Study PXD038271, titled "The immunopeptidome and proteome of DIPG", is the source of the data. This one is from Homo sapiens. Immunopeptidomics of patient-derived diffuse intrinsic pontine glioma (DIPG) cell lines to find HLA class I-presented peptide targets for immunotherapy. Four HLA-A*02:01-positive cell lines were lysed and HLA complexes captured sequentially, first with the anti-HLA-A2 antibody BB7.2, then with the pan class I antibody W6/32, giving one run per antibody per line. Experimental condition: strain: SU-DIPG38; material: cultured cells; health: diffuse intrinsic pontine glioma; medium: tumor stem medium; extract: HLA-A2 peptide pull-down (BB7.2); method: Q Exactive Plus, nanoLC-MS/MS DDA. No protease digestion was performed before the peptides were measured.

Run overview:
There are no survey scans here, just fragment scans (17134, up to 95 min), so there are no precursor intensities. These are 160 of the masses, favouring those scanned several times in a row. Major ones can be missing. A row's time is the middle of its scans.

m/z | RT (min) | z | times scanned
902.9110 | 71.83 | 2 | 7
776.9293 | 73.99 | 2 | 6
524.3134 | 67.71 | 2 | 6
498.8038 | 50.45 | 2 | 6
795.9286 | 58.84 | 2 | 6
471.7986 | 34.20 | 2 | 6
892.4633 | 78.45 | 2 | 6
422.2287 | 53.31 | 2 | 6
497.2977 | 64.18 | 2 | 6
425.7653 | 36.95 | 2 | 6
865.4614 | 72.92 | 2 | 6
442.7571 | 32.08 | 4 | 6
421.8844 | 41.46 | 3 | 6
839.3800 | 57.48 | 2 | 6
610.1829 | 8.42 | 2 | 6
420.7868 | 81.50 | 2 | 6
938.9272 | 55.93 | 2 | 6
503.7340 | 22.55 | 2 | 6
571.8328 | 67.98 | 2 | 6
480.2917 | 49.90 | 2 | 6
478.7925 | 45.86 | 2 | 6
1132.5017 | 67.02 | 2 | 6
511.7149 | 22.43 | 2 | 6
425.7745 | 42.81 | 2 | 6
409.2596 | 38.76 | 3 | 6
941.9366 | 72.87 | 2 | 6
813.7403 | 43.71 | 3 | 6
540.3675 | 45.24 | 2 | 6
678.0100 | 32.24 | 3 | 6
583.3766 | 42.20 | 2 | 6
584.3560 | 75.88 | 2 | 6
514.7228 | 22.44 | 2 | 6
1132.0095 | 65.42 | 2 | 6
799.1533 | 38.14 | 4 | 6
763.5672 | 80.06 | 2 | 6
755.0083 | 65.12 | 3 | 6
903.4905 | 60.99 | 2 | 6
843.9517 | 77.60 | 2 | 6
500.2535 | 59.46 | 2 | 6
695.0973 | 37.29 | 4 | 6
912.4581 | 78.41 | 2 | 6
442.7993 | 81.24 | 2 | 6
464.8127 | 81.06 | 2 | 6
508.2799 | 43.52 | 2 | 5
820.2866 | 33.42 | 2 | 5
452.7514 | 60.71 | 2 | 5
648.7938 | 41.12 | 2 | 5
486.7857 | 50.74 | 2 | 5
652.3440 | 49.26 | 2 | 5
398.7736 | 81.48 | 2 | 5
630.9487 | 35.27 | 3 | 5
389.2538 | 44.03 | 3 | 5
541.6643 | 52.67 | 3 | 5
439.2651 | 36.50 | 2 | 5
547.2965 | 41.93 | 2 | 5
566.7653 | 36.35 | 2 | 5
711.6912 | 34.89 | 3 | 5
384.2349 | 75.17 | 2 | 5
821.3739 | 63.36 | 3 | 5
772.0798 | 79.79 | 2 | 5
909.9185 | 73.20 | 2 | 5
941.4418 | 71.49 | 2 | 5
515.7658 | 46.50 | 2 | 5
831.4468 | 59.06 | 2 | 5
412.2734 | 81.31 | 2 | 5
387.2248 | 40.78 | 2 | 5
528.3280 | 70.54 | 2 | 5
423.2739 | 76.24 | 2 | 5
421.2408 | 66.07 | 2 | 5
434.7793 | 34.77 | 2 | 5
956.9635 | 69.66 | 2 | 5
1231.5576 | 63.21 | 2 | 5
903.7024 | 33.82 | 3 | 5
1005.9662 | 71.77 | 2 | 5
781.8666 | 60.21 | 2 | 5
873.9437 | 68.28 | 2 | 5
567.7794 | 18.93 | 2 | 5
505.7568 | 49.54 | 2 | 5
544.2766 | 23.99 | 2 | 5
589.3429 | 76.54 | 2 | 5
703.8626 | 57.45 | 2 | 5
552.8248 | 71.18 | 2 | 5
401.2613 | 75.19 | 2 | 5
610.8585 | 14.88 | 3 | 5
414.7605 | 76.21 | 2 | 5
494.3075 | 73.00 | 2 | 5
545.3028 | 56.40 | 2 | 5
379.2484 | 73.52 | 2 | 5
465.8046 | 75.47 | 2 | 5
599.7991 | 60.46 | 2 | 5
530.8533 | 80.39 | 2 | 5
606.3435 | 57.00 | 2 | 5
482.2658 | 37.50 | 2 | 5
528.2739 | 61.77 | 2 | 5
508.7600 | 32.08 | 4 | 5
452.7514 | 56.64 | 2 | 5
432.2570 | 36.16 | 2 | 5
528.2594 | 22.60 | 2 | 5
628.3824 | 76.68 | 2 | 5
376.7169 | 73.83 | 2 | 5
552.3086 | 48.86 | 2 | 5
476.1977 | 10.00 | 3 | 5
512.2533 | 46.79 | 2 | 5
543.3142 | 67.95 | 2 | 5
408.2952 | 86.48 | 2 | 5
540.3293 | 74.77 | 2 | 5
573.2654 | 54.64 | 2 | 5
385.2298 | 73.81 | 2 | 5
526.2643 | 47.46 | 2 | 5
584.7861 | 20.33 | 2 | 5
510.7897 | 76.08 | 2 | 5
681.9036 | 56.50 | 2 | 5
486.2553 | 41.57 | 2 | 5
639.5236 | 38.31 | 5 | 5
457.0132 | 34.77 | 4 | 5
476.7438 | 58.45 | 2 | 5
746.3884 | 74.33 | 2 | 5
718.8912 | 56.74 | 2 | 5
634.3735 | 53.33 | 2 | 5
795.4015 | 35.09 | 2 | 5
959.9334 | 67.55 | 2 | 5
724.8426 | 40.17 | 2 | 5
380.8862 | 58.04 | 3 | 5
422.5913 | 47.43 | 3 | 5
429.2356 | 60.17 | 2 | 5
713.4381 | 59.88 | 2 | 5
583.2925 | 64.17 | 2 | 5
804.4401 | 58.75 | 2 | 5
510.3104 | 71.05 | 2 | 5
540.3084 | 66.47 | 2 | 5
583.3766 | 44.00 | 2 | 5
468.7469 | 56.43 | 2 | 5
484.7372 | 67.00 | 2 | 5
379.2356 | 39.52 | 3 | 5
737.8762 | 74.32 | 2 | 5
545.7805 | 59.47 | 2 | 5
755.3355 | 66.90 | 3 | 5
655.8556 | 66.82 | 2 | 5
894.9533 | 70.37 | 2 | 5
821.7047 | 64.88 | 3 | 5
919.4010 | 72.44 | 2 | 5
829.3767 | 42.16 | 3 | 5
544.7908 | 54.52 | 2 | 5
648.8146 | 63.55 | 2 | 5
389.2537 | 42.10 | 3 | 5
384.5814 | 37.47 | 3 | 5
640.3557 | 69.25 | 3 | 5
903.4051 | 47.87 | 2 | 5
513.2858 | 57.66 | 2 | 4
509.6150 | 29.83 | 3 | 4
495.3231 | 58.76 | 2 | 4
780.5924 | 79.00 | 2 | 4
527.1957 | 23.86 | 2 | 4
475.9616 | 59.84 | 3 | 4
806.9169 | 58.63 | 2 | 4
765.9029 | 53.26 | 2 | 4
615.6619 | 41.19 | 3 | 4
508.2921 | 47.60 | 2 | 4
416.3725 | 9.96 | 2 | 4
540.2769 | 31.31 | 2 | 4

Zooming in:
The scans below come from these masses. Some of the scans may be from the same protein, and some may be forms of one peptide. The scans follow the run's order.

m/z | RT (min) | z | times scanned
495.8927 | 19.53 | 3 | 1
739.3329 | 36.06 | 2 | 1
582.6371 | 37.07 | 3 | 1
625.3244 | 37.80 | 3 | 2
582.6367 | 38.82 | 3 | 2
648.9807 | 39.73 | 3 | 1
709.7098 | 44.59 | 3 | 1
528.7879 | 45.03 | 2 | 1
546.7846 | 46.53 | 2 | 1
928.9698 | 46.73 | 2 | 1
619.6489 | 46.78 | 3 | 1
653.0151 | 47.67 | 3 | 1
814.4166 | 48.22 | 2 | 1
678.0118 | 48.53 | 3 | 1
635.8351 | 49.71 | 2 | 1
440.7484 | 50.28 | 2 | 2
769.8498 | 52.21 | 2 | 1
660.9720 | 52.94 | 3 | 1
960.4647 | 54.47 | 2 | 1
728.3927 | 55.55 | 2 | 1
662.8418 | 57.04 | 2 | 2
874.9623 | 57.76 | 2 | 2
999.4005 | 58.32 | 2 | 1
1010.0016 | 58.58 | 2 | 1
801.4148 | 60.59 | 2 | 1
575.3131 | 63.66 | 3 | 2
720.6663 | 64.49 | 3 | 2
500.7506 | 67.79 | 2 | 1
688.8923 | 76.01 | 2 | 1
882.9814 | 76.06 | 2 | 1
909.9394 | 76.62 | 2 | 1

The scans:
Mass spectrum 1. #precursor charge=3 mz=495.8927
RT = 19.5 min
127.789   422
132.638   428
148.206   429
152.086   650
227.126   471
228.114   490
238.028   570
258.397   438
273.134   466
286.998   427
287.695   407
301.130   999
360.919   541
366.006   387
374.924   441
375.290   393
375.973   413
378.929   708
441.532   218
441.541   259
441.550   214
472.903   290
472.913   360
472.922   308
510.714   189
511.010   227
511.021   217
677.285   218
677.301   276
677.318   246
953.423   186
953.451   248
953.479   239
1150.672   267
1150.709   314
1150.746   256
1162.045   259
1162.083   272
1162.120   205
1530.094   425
ID: none found

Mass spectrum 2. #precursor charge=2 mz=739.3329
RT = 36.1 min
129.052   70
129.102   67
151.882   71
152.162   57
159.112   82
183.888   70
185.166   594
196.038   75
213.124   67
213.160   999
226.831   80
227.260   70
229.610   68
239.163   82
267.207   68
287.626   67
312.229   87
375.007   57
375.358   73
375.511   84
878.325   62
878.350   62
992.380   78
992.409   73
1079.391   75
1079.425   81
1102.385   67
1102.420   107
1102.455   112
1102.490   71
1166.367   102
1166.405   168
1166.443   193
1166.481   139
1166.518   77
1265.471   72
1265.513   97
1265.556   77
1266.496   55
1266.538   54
ID: VLVSSGGPEGHYEM[Oxidation] [highly likely]
Fragment matches: 185.166 = a2, 213.160 = b2, 312.229 = b3, 992.380 = y9, 1166.443 = y11, 1265.513 = y12

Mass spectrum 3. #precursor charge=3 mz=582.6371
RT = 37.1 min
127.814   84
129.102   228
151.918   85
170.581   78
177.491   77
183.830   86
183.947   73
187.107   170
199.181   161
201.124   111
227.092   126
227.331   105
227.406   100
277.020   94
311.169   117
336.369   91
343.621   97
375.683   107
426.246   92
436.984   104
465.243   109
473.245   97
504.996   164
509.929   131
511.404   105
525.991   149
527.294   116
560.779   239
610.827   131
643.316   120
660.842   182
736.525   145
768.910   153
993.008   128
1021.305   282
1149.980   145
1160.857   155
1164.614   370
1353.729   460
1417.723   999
ID: VTQPTVGM[Oxidation]NFKTPRGP [highly likely]
Fragment matches: 201.124 = b2, 311.169 = b3-H2O, 426.246 = y4, 473.245 = y13^3, 527.294 = y5, 560.779 = y10^2, 660.842 = b12^2, 1353.729 = y13-CH4SO, 1417.723 = b13

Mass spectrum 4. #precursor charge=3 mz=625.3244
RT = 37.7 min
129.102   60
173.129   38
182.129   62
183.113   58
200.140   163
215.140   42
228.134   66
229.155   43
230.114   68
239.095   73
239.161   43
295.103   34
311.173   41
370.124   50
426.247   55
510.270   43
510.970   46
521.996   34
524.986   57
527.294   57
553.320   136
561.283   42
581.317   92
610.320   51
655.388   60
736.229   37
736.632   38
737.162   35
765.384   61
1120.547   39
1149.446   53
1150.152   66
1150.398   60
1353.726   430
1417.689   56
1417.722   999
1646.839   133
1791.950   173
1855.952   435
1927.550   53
ID: QVTQPTVGM[Oxidation]NFKTPRGP [highly likely]
Fragment matches: 200.140 = a2, 228.134 = b2, 230.114 = TQ internal, 311.173 = b3-H2O, 426.247 = y4, 510.270 = y5-NH3, 527.294 = y5, 610.320 = y11^2, 655.388 = y6, 1120.547 = y10, 1353.726 = y13-CH4SO, 1417.722 = y13, 1646.839 = y15

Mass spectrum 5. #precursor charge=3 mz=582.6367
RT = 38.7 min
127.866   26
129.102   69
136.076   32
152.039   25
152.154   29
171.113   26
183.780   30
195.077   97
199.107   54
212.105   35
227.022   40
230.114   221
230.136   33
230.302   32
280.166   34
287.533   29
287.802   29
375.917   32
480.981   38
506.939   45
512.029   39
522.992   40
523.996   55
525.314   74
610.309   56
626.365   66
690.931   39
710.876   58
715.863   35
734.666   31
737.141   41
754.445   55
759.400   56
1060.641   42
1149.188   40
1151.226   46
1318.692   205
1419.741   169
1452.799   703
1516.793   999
ID: TQPTVGM[Oxidation]NFKTPRGPV [highly likely]
Fragment matches: 171.113 = PT-CO internal, 199.107 = PT internal, 212.105 = b2-H2O, 230.114 = b2, 525.314 = y5, 626.365 = y6, 1318.692 = y12, 1419.741 = y13, 1452.799 = y14-CH4SO, 1516.793 = y14

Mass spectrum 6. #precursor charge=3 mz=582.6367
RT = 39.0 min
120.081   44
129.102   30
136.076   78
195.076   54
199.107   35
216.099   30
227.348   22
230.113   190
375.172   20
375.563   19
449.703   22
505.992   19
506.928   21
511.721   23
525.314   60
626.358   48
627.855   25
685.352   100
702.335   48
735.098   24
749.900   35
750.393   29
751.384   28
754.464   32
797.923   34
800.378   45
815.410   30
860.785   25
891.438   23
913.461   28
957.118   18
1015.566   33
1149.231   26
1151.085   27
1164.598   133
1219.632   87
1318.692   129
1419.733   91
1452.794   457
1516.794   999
Same precursor as scan 5 and at about the same time. The peaks in common include scan 5's b2, y5, y6, y12, y13 and y14.
ID: TQPTVGM[Oxidation]NFKTPRGPV [almost certain]
Fragment matches: 120.081 = imm. F, 199.107 = PT internal, 230.113 = b2, 525.314 = y5, 626.358 = y6, 749.900 = y14-H2O^2, 750.393 = y14-NH3^2, 1015.566 = y9, 1219.632 = y11, 1318.692 = y12, 1419.733 = y13, 1452.794 = y14-CH4SO, 1516.794 = y14

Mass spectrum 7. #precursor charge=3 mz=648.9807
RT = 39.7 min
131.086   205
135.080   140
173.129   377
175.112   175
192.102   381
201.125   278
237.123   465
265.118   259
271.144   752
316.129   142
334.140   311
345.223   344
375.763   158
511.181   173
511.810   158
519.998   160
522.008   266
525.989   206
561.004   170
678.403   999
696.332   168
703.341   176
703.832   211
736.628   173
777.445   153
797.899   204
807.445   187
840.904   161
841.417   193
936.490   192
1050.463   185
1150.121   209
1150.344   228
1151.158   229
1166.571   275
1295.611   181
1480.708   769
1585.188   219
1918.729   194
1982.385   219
ID: YTSLGQETEEEPHVRVA [almost certain]
Fragment matches: 173.129 = SL-CO internal, 201.125 = SL internal, 237.123 = a2, 265.118 = b2, 334.140 = b3-H2O, 345.223 = y3, 678.403 = y6, 703.341 = y12-H2O^2, 703.832 = y12-NH3^2, 807.445 = y7, 840.904 = y15^2, 936.490 = y8, 1166.571 = y10, 1295.611 = y11, 1480.708 = y13

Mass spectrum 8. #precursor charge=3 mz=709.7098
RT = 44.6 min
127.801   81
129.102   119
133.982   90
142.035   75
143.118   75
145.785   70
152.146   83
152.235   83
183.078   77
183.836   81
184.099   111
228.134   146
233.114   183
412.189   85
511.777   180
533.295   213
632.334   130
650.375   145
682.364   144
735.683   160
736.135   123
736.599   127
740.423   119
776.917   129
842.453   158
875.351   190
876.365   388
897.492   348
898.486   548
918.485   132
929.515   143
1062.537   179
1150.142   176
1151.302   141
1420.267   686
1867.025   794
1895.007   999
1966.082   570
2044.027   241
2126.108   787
ID: [Acetyl]-ASGNARIGKPAPDFKATAVVD [highly likely]
Fragment matches: 183.078 = b2-H2O, 233.114 = y2, 533.295 = b11^2, 776.917 = b15^2, 897.492 = b9, 898.486 = b18^2, 1062.537 = y10, 1867.025 = a19, 1895.007 = b19

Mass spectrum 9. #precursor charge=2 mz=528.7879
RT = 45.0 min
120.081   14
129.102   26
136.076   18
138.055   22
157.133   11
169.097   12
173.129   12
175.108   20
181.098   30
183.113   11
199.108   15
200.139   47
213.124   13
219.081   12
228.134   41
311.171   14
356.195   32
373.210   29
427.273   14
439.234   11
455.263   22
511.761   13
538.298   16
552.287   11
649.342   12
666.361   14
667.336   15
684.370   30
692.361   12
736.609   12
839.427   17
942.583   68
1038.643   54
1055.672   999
ID: NLQVTQPTVG [almost certain]
Fragment matches: 175.108 = y2, 200.139 = a2, 228.134 = b2, 356.195 = b3, 373.210 = y4, 455.263 = b4, 538.298 = b5-H2O, 666.361 = b6-H2O, 667.336 = b6-NH3, 684.370 = b6

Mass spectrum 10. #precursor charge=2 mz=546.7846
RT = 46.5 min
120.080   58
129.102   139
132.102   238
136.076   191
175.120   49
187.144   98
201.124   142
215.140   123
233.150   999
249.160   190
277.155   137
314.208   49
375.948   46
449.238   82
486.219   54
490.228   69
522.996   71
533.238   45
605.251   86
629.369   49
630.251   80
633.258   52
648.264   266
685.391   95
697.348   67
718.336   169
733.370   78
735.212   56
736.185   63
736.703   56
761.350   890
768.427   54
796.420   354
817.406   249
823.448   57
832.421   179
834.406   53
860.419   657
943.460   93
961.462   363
ID: KM[Oxidation]QEDLVTL [almost certain]
Fragment matches: 132.102 = y1, 201.124 = VT internal, 215.140 = y2-H2O, 233.150 = y2, 314.208 = y3-H2O, 486.219 = QEDL internal, 533.238 = b4, 630.251 = b5-H2O, 648.264 = b5, 697.348 = b6-CH4SO, 761.350 = b6, 796.420 = b7-CH4SO, 832.421 = a7, 860.419 = b7, 943.460 = b8-H2O, 961.462 = b8

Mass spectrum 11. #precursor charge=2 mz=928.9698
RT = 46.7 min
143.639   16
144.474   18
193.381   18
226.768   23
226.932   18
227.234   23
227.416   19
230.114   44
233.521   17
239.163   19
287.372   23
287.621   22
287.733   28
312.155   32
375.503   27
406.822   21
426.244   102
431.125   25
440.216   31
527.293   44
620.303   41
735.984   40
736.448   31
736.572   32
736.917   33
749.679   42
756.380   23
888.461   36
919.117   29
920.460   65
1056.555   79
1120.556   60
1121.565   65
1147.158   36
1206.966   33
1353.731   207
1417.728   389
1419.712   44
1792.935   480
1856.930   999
Against scan 4, this peptide measures about 17.03 Da lighter. Recurring here: scan 4's y4, y5, y10 and y13.
ID: [Gln->pyro-Glu]-QVTQPTVGM[Oxidation]NFKTPRGP [highly likely]
Fragment matches: 312.155 = b3, 426.244 = y4, 440.216 = b4, 527.293 = y5, 620.303 = b6-H2O, 920.460 = prec-NH3^2, 1056.555 = y10-CH4SO, 1120.556 = y10, 1121.565 = y10+i, 1353.731 = y13-CH4SO, 1417.728 = y13, 1856.930 = prec

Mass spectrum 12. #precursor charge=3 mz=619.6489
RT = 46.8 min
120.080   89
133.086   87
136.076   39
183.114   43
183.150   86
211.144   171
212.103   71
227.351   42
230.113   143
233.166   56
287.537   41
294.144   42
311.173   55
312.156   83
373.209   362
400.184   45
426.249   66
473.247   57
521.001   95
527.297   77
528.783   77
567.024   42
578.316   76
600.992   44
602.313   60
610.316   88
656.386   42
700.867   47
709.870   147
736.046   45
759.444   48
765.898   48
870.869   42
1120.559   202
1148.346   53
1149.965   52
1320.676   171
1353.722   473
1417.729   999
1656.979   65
The same neutral mass as scan 11, at another charge and at about the same time. Shared peaks include scan 11's b3, y4, y5, y10 and y13.
ID: [Gln->pyro-Glu]-QVTQPTVGM[Oxidation]NFKTPRGP [highly likely]
Fragment matches: 120.080 = imm. F, 183.114 = a2, 212.103 = TQ-H2O internal, 230.113 = TQ internal, 294.144 = b3-H2O, 312.156 = b3, 426.249 = y4, 527.297 = y5, 578.316 = y11-CH4SO^2, 610.316 = y11^2, 1120.559 = y10, 1320.676 = y12, 1353.722 = y13-CH4SO, 1417.729 = y13

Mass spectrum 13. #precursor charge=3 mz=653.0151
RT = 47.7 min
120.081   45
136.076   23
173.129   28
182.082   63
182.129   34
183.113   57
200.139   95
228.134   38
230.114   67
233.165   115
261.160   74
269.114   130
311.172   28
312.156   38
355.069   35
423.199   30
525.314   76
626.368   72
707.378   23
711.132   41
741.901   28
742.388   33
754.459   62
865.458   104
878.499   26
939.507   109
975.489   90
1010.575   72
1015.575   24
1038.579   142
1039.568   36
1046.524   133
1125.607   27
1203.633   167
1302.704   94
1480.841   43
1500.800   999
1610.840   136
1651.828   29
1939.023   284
Against scan 4, this peptide measures about 83.07 Da heavier. Recurring here: scan 4's b2. Shifted by that mass: that scan's y10 to 1203.633 (y11 here), y13 to 1500.800 (y14 here).
ID: QVTQPTVGMNFKTPRGPV [highly likely]
Fragment matches: 120.081 = imm. F, 200.139 = a2, 228.134 = b2, 230.114 = TQ internal, 311.172 = b3-H2O, 312.156 = b3-NH3, 525.314 = y5, 626.368 = y6, 741.901 = y14-H2O^2, 742.388 = y14-NH3^2, 754.459 = y7, 865.458 = y16^2, 1015.575 = y9, 1203.633 = y11, 1302.704 = y12, 1500.800 = y14, 1610.840 = y15-H2O

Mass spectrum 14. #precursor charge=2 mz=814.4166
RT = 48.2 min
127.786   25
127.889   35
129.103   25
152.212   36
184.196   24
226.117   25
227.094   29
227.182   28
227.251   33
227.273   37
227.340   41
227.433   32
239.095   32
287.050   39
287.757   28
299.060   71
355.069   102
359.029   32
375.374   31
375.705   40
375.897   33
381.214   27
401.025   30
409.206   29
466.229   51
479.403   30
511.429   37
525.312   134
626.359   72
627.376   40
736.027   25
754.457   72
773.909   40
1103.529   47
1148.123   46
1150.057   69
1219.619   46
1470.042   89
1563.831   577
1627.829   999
Relative to scan 6, this peptide measures about 118.07 Da lighter. The peaks in common include scan 6's y5, y6 and y11.
ID: [Gln->pyro-Glu]-QPTVGM[Oxidation]NFKTPRGPV [highly likely]
Fragment matches: 381.214 = a4, 409.206 = b4, 466.229 = b5, 525.312 = y5, 626.359 = y6, 754.457 = y7, 1219.619 = y11, 1627.829 = prec

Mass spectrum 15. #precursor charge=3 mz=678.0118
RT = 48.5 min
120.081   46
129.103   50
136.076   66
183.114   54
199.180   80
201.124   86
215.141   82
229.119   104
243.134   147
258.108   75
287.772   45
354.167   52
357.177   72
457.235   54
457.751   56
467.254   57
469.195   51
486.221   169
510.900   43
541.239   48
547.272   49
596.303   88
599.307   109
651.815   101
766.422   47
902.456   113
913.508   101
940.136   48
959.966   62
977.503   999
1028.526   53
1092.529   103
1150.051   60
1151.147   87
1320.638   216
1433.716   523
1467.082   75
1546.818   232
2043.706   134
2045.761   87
ID: LDQEIIEVDPDTKEM[Oxidation]LK [almost certain]
Fragment matches: 129.103 = y1-H2O, 201.124 = a2, 215.141 = EI-CO internal, 229.119 = b2, 243.134 = EI internal, 258.108 = QE internal, 357.177 = b3, 469.195 = b4-NH3, 486.221 = b4, 596.303 = y10^2, 599.307 = b5, 651.815 = y11-H2O^2, 902.456 = y15^2, 959.966 = y16^2, 977.503 = y8, 1028.526 = y9-CH4SO, 1092.529 = y9, 1320.638 = y11, 1433.716 = y12, 1546.818 = y13

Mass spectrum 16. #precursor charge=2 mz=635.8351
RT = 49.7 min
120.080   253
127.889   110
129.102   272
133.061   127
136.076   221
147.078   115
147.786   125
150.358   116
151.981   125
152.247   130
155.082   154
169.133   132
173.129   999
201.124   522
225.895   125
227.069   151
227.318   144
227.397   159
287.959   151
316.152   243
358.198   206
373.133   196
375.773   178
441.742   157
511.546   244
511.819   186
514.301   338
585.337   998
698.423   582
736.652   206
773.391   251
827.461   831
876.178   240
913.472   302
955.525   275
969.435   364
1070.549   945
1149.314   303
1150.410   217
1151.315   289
ID: SLDQEIARPLE [almost certain]
Fragment matches: 173.129 = a2, 201.124 = b2, 316.152 = b3, 358.198 = y3, 514.301 = y4, 585.337 = y5, 698.423 = y6, 827.461 = y7, 913.472 = b8, 955.525 = y8, 1070.549 = y9

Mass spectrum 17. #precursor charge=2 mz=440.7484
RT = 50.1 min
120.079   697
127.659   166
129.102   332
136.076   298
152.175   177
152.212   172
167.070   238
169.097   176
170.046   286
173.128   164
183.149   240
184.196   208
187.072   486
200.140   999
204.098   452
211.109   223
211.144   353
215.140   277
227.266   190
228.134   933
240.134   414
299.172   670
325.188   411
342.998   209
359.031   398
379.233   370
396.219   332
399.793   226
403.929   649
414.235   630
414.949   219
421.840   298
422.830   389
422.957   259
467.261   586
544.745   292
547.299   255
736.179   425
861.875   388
ID: NLAPAPLNA [highly likely]
Fragment matches: 187.072 = y2-NH3, 200.140 = a2, 204.098 = y2, 211.109 = b2-NH3, 228.134 = b2, 240.134 = APA internal, 299.172 = b3, 325.188 = PLN internal, 379.233 = PAPL internal, 414.235 = y4, 467.261 = b5

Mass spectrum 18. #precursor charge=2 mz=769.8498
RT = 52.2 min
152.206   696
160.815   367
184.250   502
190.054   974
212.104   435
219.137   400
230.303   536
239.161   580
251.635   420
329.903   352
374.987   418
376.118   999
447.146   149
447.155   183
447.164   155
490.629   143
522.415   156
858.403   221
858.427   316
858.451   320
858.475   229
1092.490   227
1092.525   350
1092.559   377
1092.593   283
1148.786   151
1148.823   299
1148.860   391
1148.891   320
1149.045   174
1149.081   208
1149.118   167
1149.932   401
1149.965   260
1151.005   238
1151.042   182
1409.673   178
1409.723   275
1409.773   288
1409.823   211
ID: [Acetyl]-M[Oxidation]EGASFGAGRAGAALD [more likely than not]
Fragment matches: 190.054 = b1, 376.118 = b3, 447.155 = b4, 858.451 = y10

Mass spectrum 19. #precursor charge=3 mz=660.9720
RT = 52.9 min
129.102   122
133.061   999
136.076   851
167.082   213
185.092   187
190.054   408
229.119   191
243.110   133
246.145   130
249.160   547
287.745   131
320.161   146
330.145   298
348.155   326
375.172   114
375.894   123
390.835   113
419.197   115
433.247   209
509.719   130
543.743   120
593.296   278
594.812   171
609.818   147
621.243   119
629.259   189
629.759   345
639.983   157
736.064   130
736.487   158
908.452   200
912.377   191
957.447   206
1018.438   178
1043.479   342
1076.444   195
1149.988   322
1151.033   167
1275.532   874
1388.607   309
ID: [Acetyl]-M[Oxidation]NQTDKNQQEIPSYLN [highly likely]
Fragment matches: 133.061 = y1, 136.076 = imm. Y, 167.082 = PS-H2O internal, 185.092 = PS internal, 190.054 = b1, 229.119 = y2-NH3, 243.110 = NQ internal, 246.145 = y2, 330.145 = PSY-H2O internal, 348.155 = PSY internal, 509.719 = b8^2, 593.296 = y5, 629.259 = b10-H2O^2, 629.759 = b10-NH3^2, 1018.438 = b8, 1275.532 = b10, 1388.607 = b11

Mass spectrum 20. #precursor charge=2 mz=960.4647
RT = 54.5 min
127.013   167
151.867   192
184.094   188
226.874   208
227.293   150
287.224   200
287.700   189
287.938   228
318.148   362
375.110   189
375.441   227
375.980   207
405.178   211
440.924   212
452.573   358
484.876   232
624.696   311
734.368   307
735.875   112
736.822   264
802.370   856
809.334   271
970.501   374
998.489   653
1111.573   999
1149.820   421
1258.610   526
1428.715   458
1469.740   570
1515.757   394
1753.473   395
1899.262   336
ID: [Acetyl]-STARTENPVIM[Oxidation]GLSSQNG [highly likely]
Fragment matches: 318.148 = IM[Oxidation]G internal, 405.178 = M[Oxidation]GLS internal, 802.370 = b7, 970.501 = a9, 998.489 = b9, 1111.573 = b10, 1258.610 = b11, 1428.715 = b13, 1515.757 = b14

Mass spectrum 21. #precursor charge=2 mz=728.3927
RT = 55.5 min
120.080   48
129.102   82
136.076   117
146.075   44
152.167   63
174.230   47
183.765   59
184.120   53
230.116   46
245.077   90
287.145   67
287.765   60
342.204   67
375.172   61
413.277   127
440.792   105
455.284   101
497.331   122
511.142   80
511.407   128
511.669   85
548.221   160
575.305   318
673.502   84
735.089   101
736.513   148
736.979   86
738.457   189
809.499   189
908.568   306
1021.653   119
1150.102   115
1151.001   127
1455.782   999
ID: [Acetyl]-AGRGKLIAVIGDED [highly likely]
Fragment matches: 245.077 = y2-H2O, 548.221 = y5, 738.457 = b7, 809.499 = b8, 908.568 = b9, 1021.653 = b10, 1455.782 = prec

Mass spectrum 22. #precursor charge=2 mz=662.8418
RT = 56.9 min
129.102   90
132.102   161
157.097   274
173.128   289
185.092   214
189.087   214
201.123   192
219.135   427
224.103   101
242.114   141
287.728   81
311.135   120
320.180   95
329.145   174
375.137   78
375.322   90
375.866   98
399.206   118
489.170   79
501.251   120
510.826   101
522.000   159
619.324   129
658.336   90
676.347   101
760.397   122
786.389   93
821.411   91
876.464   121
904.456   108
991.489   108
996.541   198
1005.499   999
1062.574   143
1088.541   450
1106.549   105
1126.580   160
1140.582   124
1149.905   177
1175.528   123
ID: SPGSPLHSLETSL [more likely than not]; or SPGSPIHSLETSL [less likely]
Fragment matches (top candidate): 132.102 = y1, 157.097 = a2, 185.092 = b2, 189.087 = TS internal, 201.123 = y2-H2O, 219.135 = y2, 224.103 = b3-H2O, 242.114 = b3, 311.135 = b4-H2O, 320.180 = y3, 329.145 = b4, 619.324 = y12^2, 658.336 = b7-H2O, 676.347 = b7, 786.389 = y7, 876.464 = b9, 996.541 = y9, 1005.499 = b10, 1088.541 = b11-H2O, 1106.549 = b11, 1140.582 = y11

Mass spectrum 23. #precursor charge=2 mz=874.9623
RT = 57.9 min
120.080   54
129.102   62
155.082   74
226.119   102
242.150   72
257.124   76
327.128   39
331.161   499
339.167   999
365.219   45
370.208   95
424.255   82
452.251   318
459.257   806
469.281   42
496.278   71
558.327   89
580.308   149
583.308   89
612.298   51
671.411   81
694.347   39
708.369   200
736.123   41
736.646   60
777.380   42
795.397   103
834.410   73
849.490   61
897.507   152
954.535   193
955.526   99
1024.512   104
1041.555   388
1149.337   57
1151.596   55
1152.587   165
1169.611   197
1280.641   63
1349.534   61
ID: [Gln->pyro-Glu]-QVQLQQEAEPLKQVQ [highly likely]
Fragment matches: 242.150 = QL internal, 257.124 = QQ internal, 339.167 = b3, 370.208 = QLQ internal, 424.255 = a4, 452.251 = b4, 580.308 = b5, 708.369 = b6, 1041.555 = y9, 1151.596 = y10-H2O, 1152.587 = y10-NH3, 1169.611 = y10, 1280.641 = y11-NH3

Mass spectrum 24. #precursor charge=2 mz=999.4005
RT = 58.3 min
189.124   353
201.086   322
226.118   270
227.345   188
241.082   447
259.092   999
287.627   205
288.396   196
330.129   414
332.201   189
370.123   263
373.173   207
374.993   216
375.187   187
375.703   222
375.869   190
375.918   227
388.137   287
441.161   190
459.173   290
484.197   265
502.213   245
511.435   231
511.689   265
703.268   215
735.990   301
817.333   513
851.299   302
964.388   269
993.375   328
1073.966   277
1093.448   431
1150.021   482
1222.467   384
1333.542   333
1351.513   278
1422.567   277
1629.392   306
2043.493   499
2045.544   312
ID: ATAEEEGEFEEEAEEEVA [almost certain]
Fragment matches: 189.124 = y2, 226.118 = b3-H2O, 330.129 = AEE internal, 370.123 = EEE-H2O internal, 373.173 = b4, 388.137 = EEE internal, 459.173 = AEEE internal, 484.197 = b5-H2O, 502.213 = b5, 817.333 = b8, 964.388 = b9, 1093.448 = b10, 1222.467 = b11, 1351.513 = b12, 1422.567 = b13

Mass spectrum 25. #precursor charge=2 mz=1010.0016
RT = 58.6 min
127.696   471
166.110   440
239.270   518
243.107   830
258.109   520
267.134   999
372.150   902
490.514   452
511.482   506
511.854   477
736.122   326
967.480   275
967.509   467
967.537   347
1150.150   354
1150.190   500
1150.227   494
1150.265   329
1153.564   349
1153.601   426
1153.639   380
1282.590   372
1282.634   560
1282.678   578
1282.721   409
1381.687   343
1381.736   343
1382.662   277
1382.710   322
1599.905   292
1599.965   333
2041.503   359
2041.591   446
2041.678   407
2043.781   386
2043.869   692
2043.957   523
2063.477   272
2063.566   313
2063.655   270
ID: KEIQEPLESVEVNQETF [highly likely]
Fragment matches: 267.134 = y2, 967.509 = b8, 1153.601 = b10, 1282.634 = b11, 1381.736 = b12

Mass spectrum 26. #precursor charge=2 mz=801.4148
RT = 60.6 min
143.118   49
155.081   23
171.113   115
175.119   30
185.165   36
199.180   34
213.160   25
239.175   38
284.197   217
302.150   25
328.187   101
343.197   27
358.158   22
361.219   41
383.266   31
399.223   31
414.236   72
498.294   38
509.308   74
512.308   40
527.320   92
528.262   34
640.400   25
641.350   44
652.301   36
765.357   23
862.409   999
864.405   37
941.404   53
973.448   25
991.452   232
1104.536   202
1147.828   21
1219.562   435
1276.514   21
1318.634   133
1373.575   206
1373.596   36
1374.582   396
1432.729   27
ID: AVLVDLEPGTMDSVR [almost certain]
Fragment matches: 143.118 = a2, 155.081 = PG internal, 171.113 = b2, 175.119 = y1, 185.165 = VL-CO internal, 213.160 = VL internal, 284.197 = b3, 328.187 = LVD internal, 361.219 = y3, 383.266 = b4, 498.294 = b5, 765.357 = y7, 862.409 = y8, 973.448 = y9-H2O, 991.452 = y9, 1104.536 = y10, 1219.562 = y11, 1318.634 = y12

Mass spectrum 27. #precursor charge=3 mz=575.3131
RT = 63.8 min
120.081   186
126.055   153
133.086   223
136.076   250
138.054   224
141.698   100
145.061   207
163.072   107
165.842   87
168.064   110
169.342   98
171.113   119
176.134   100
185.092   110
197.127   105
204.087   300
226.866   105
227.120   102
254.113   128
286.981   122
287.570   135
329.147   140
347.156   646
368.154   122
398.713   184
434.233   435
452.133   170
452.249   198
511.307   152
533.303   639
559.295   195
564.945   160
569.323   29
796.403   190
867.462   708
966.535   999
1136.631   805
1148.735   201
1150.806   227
ID: [Acetyl]-AASKPVEAAVVAAAVPSSG [highly likely]
Fragment matches: 145.061 = y2-H2O, 163.072 = y2, 171.113 = AV internal, 185.092 = b2, 197.127 = PV internal, 254.113 = b3-H2O, 329.147 = y4-H2O, 347.156 = y4, 398.713 = b8^2, 434.233 = b9^2, 533.303 = b11^2, 867.462 = b9, 966.535 = b10, 1136.631 = b12

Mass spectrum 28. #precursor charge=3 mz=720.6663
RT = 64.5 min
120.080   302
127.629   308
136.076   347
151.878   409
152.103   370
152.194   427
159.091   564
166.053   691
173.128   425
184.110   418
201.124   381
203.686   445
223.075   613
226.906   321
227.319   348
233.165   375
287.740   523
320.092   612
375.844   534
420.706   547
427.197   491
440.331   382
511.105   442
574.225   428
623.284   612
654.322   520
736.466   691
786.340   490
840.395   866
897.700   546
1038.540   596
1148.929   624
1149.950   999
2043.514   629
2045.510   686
ID: PSQNINWVVPEGGGGPAYNGM[Oxidation] [highly likely]
Fragment matches: 136.076 = imm. Y, 159.091 = imm. W, 166.053 = y1, 223.075 = y2, 320.092 = y3-NH3, 427.197 = b4, 654.322 = b6, 840.395 = b7, 1038.540 = b9

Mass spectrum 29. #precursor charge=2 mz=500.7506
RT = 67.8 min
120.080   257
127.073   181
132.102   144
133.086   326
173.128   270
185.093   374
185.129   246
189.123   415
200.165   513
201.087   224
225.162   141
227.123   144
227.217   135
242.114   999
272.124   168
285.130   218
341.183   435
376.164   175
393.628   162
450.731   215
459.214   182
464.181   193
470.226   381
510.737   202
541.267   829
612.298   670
ID: [Acetyl]-AAGVEAAAEVA [almost certain]
Fragment matches: 185.093 = b2, 189.123 = y2, 201.087 = EA internal, 242.114 = b3, 272.124 = EAA internal, 341.183 = b4, 470.226 = b5, 541.267 = b6, 612.298 = b7

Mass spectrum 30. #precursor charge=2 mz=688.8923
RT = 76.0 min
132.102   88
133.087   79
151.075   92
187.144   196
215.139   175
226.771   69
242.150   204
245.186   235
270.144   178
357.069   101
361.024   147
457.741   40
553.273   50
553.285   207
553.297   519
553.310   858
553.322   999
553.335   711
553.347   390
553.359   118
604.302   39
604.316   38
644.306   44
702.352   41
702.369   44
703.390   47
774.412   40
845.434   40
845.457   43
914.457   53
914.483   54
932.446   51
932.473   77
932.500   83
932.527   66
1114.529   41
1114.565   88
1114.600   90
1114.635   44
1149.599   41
ID: LQGYLQAASVTLL [highly likely]
Fragment matches: 132.102 = y1, 242.150 = b2, 245.186 = y2, 703.390 = b6, 774.412 = b7, 845.457 = b8, 914.483 = b9-H2O, 932.473 = b9, 1114.600 = b11-H2O

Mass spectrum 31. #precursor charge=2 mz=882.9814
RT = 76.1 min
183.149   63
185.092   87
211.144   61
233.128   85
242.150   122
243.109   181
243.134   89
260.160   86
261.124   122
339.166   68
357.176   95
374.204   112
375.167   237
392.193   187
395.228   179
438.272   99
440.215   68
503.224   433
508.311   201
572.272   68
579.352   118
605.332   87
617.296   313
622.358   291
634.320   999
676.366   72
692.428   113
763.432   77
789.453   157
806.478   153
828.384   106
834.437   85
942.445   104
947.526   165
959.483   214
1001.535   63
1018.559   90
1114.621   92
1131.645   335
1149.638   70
ID: ALPSPILNPDIPYNQL [highly likely]
Fragment matches: 183.149 = LP-CO internal, 185.092 = PS internal, 211.144 = LP internal, 233.128 = PY-CO internal, 242.150 = y2-H2O, 243.109 = NQ internal, 243.134 = y2-NH3, 260.160 = y2, 261.124 = PY internal, 357.176 = y3-NH3, 374.204 = y3, 375.167 = PYN internal, 395.228 = LPSP internal, 438.272 = PILN internal, 440.215 = LNPD internal, 503.224 = PYNQ internal, 508.311 = PSPIL internal, 579.352 = b6, 617.296 = y5-NH3, 622.358 = PSPILN internal, 634.320 = y5, 692.428 = b7, 789.453 = b8-NH3, 806.478 = b8, 959.483 = y8, 1001.535 = b10-NH3, 1018.559 = b10, 1114.621 = b11-NH3, 1131.645 = b11

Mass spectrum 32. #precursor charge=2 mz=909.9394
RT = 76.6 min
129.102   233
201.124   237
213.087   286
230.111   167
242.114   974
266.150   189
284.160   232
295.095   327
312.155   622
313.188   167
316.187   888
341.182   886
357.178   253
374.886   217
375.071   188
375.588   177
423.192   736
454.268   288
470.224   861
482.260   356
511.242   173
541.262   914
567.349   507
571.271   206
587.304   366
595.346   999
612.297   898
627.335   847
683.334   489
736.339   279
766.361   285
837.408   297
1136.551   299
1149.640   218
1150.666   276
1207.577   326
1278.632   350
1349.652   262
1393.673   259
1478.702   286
Against scan 29, the neutral mass is about 818.38 Da heavier. Shared peaks include that scan's b3, b4, b5, b6 and b7.
ID: [Acetyl]-AAGVEAAAEVAATEIKM[Oxidation]E [almost certain]
Fragment matches: 242.114 = b3, 295.095 = y2, 313.188 = a4, 341.182 = b4, 357.178 = AGVE internal, 423.192 = y3, 470.224 = b5, 541.262 = b6, 612.297 = b7, 683.334 = b8, 766.361 = y6, 837.408 = y7, 1136.551 = y10, 1207.577 = y11, 1278.632 = y12, 1349.652 = y13, 1478.702 = y14

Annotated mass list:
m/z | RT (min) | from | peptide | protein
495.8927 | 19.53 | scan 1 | unassigned | -
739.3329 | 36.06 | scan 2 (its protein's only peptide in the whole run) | VLVSSGGPEGHYEM[Oxidation] | C1QL1 (rests on one peptide)
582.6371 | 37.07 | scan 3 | VTQPTVGM[Oxidation]NFKTPRGP | RPS17
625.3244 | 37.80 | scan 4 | QVTQPTVGM[Oxidation]NFKTPRGP | RPS17
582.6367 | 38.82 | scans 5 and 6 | TQPTVGM[Oxidation]NFKTPRGPV | RPS17
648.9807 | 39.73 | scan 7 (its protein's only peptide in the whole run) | YTSLGQETEEEPHVRVA | SLC35F1 (rests on one peptide)
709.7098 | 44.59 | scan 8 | [Acetyl]-ASGNARIGKPAPDFKATAVVD | PRDX2
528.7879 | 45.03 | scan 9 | NLQVTQPTVG | RPS17
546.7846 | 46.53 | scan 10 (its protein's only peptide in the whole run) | KM[Oxidation]QEDLVTL | CACNA2D1 (rests on one peptide)
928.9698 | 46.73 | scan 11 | [Gln->pyro-Glu]-QVTQPTVGM[Oxidation]NFKTPRGP | RPS17
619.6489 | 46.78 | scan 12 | [Gln->pyro-Glu]-QVTQPTVGM[Oxidation]NFKTPRGP | RPS17
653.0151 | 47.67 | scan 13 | QVTQPTVGMNFKTPRGPV | RPS17
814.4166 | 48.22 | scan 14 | [Gln->pyro-Glu]-QPTVGM[Oxidation]NFKTPRGPV | RPS17
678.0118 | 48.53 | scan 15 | LDQEIIEVDPDTKEM[Oxidation]LK | RPS17
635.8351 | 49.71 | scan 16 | SLDQEIARPLE | NES
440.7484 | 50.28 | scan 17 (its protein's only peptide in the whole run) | NLAPAPLNA | TFPI (rests on one peptide)
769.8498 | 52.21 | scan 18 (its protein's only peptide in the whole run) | [Acetyl]-M[Oxidation]EGASFGAGRAGAALD (uncertain) | SYNGR3, if the peptide is right (rests on one peptide)
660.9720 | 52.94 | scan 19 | [Acetyl]-M[Oxidation]NQTDKNQQEIPSYLN | TMEM263
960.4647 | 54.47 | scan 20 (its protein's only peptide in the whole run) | [Acetyl]-STARTENPVIM[Oxidation]GLSSQNG | DDX6 (rests on one peptide)
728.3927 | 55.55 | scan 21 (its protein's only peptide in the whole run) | [Acetyl]-AGRGKLIAVIGDED | ATP6V1F (rests on one peptide)
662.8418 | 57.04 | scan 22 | SPGSPLHSLETSL (I or L uncertain) | ATP2B1 (or a close relative)
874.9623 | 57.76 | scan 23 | [Gln->pyro-Glu]-QVQLQQEAEPLKQVQ | CIZ1
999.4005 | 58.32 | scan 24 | ATAEEEGEFEEEAEEEVA | TUBB4B
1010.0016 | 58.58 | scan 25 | KEIQEPLESVEVNQETF | NES
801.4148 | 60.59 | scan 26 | AVLVDLEPGTMDSVR | TUBB4B (or a close relative)
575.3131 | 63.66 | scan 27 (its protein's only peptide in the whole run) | [Acetyl]-AASKPVEAAVVAAAVPSSG | TOMM70 (rests on one peptide)
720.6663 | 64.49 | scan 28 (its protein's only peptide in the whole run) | PSQNINWVVPEGGGGPAYNGM[Oxidation] | ETFDH (rests on one peptide)
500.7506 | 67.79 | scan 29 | [Acetyl]-AAGVEAAAEVA | HNRNPM
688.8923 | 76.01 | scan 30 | LQGYLQAASVTLL | CSE1L
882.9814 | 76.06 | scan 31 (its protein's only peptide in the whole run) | ALPSPILNPDIPYNQL | ALDH1B1 (rests on one peptide)
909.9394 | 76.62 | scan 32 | [Acetyl]-AAGVEAAAEVAATEIKM[Oxidation]E | HNRNPM

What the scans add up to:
- Scans 3, 4, 5, 6, 9, 11, 12, 13, 14 and 15: 7 peptides of Small ribosomal subunit protein eS17 (RPS17, P08708). These scans cover residues 91-107 and 116-135 of its 135 residues.
- Scans 16 and 25: 2 peptides of Nestin (NES, P48681). These scans cover residues 790-800 and 865-881 of its 1621 residues.
- Scans 24 and 26: 2 peptides of Tubulin beta-4B chain (TUBB4B, P68371). These scans cover residues 63-77 and 428-445 of its 445 residues. 1 of the peptides could also come from a close relative.
- Scans 29 and 32: 2 peptides of Heterogeneous nuclear ribonucleoprotein M (HNRNPM, P52272). These scans cover residues 2-19 of its 730 residues.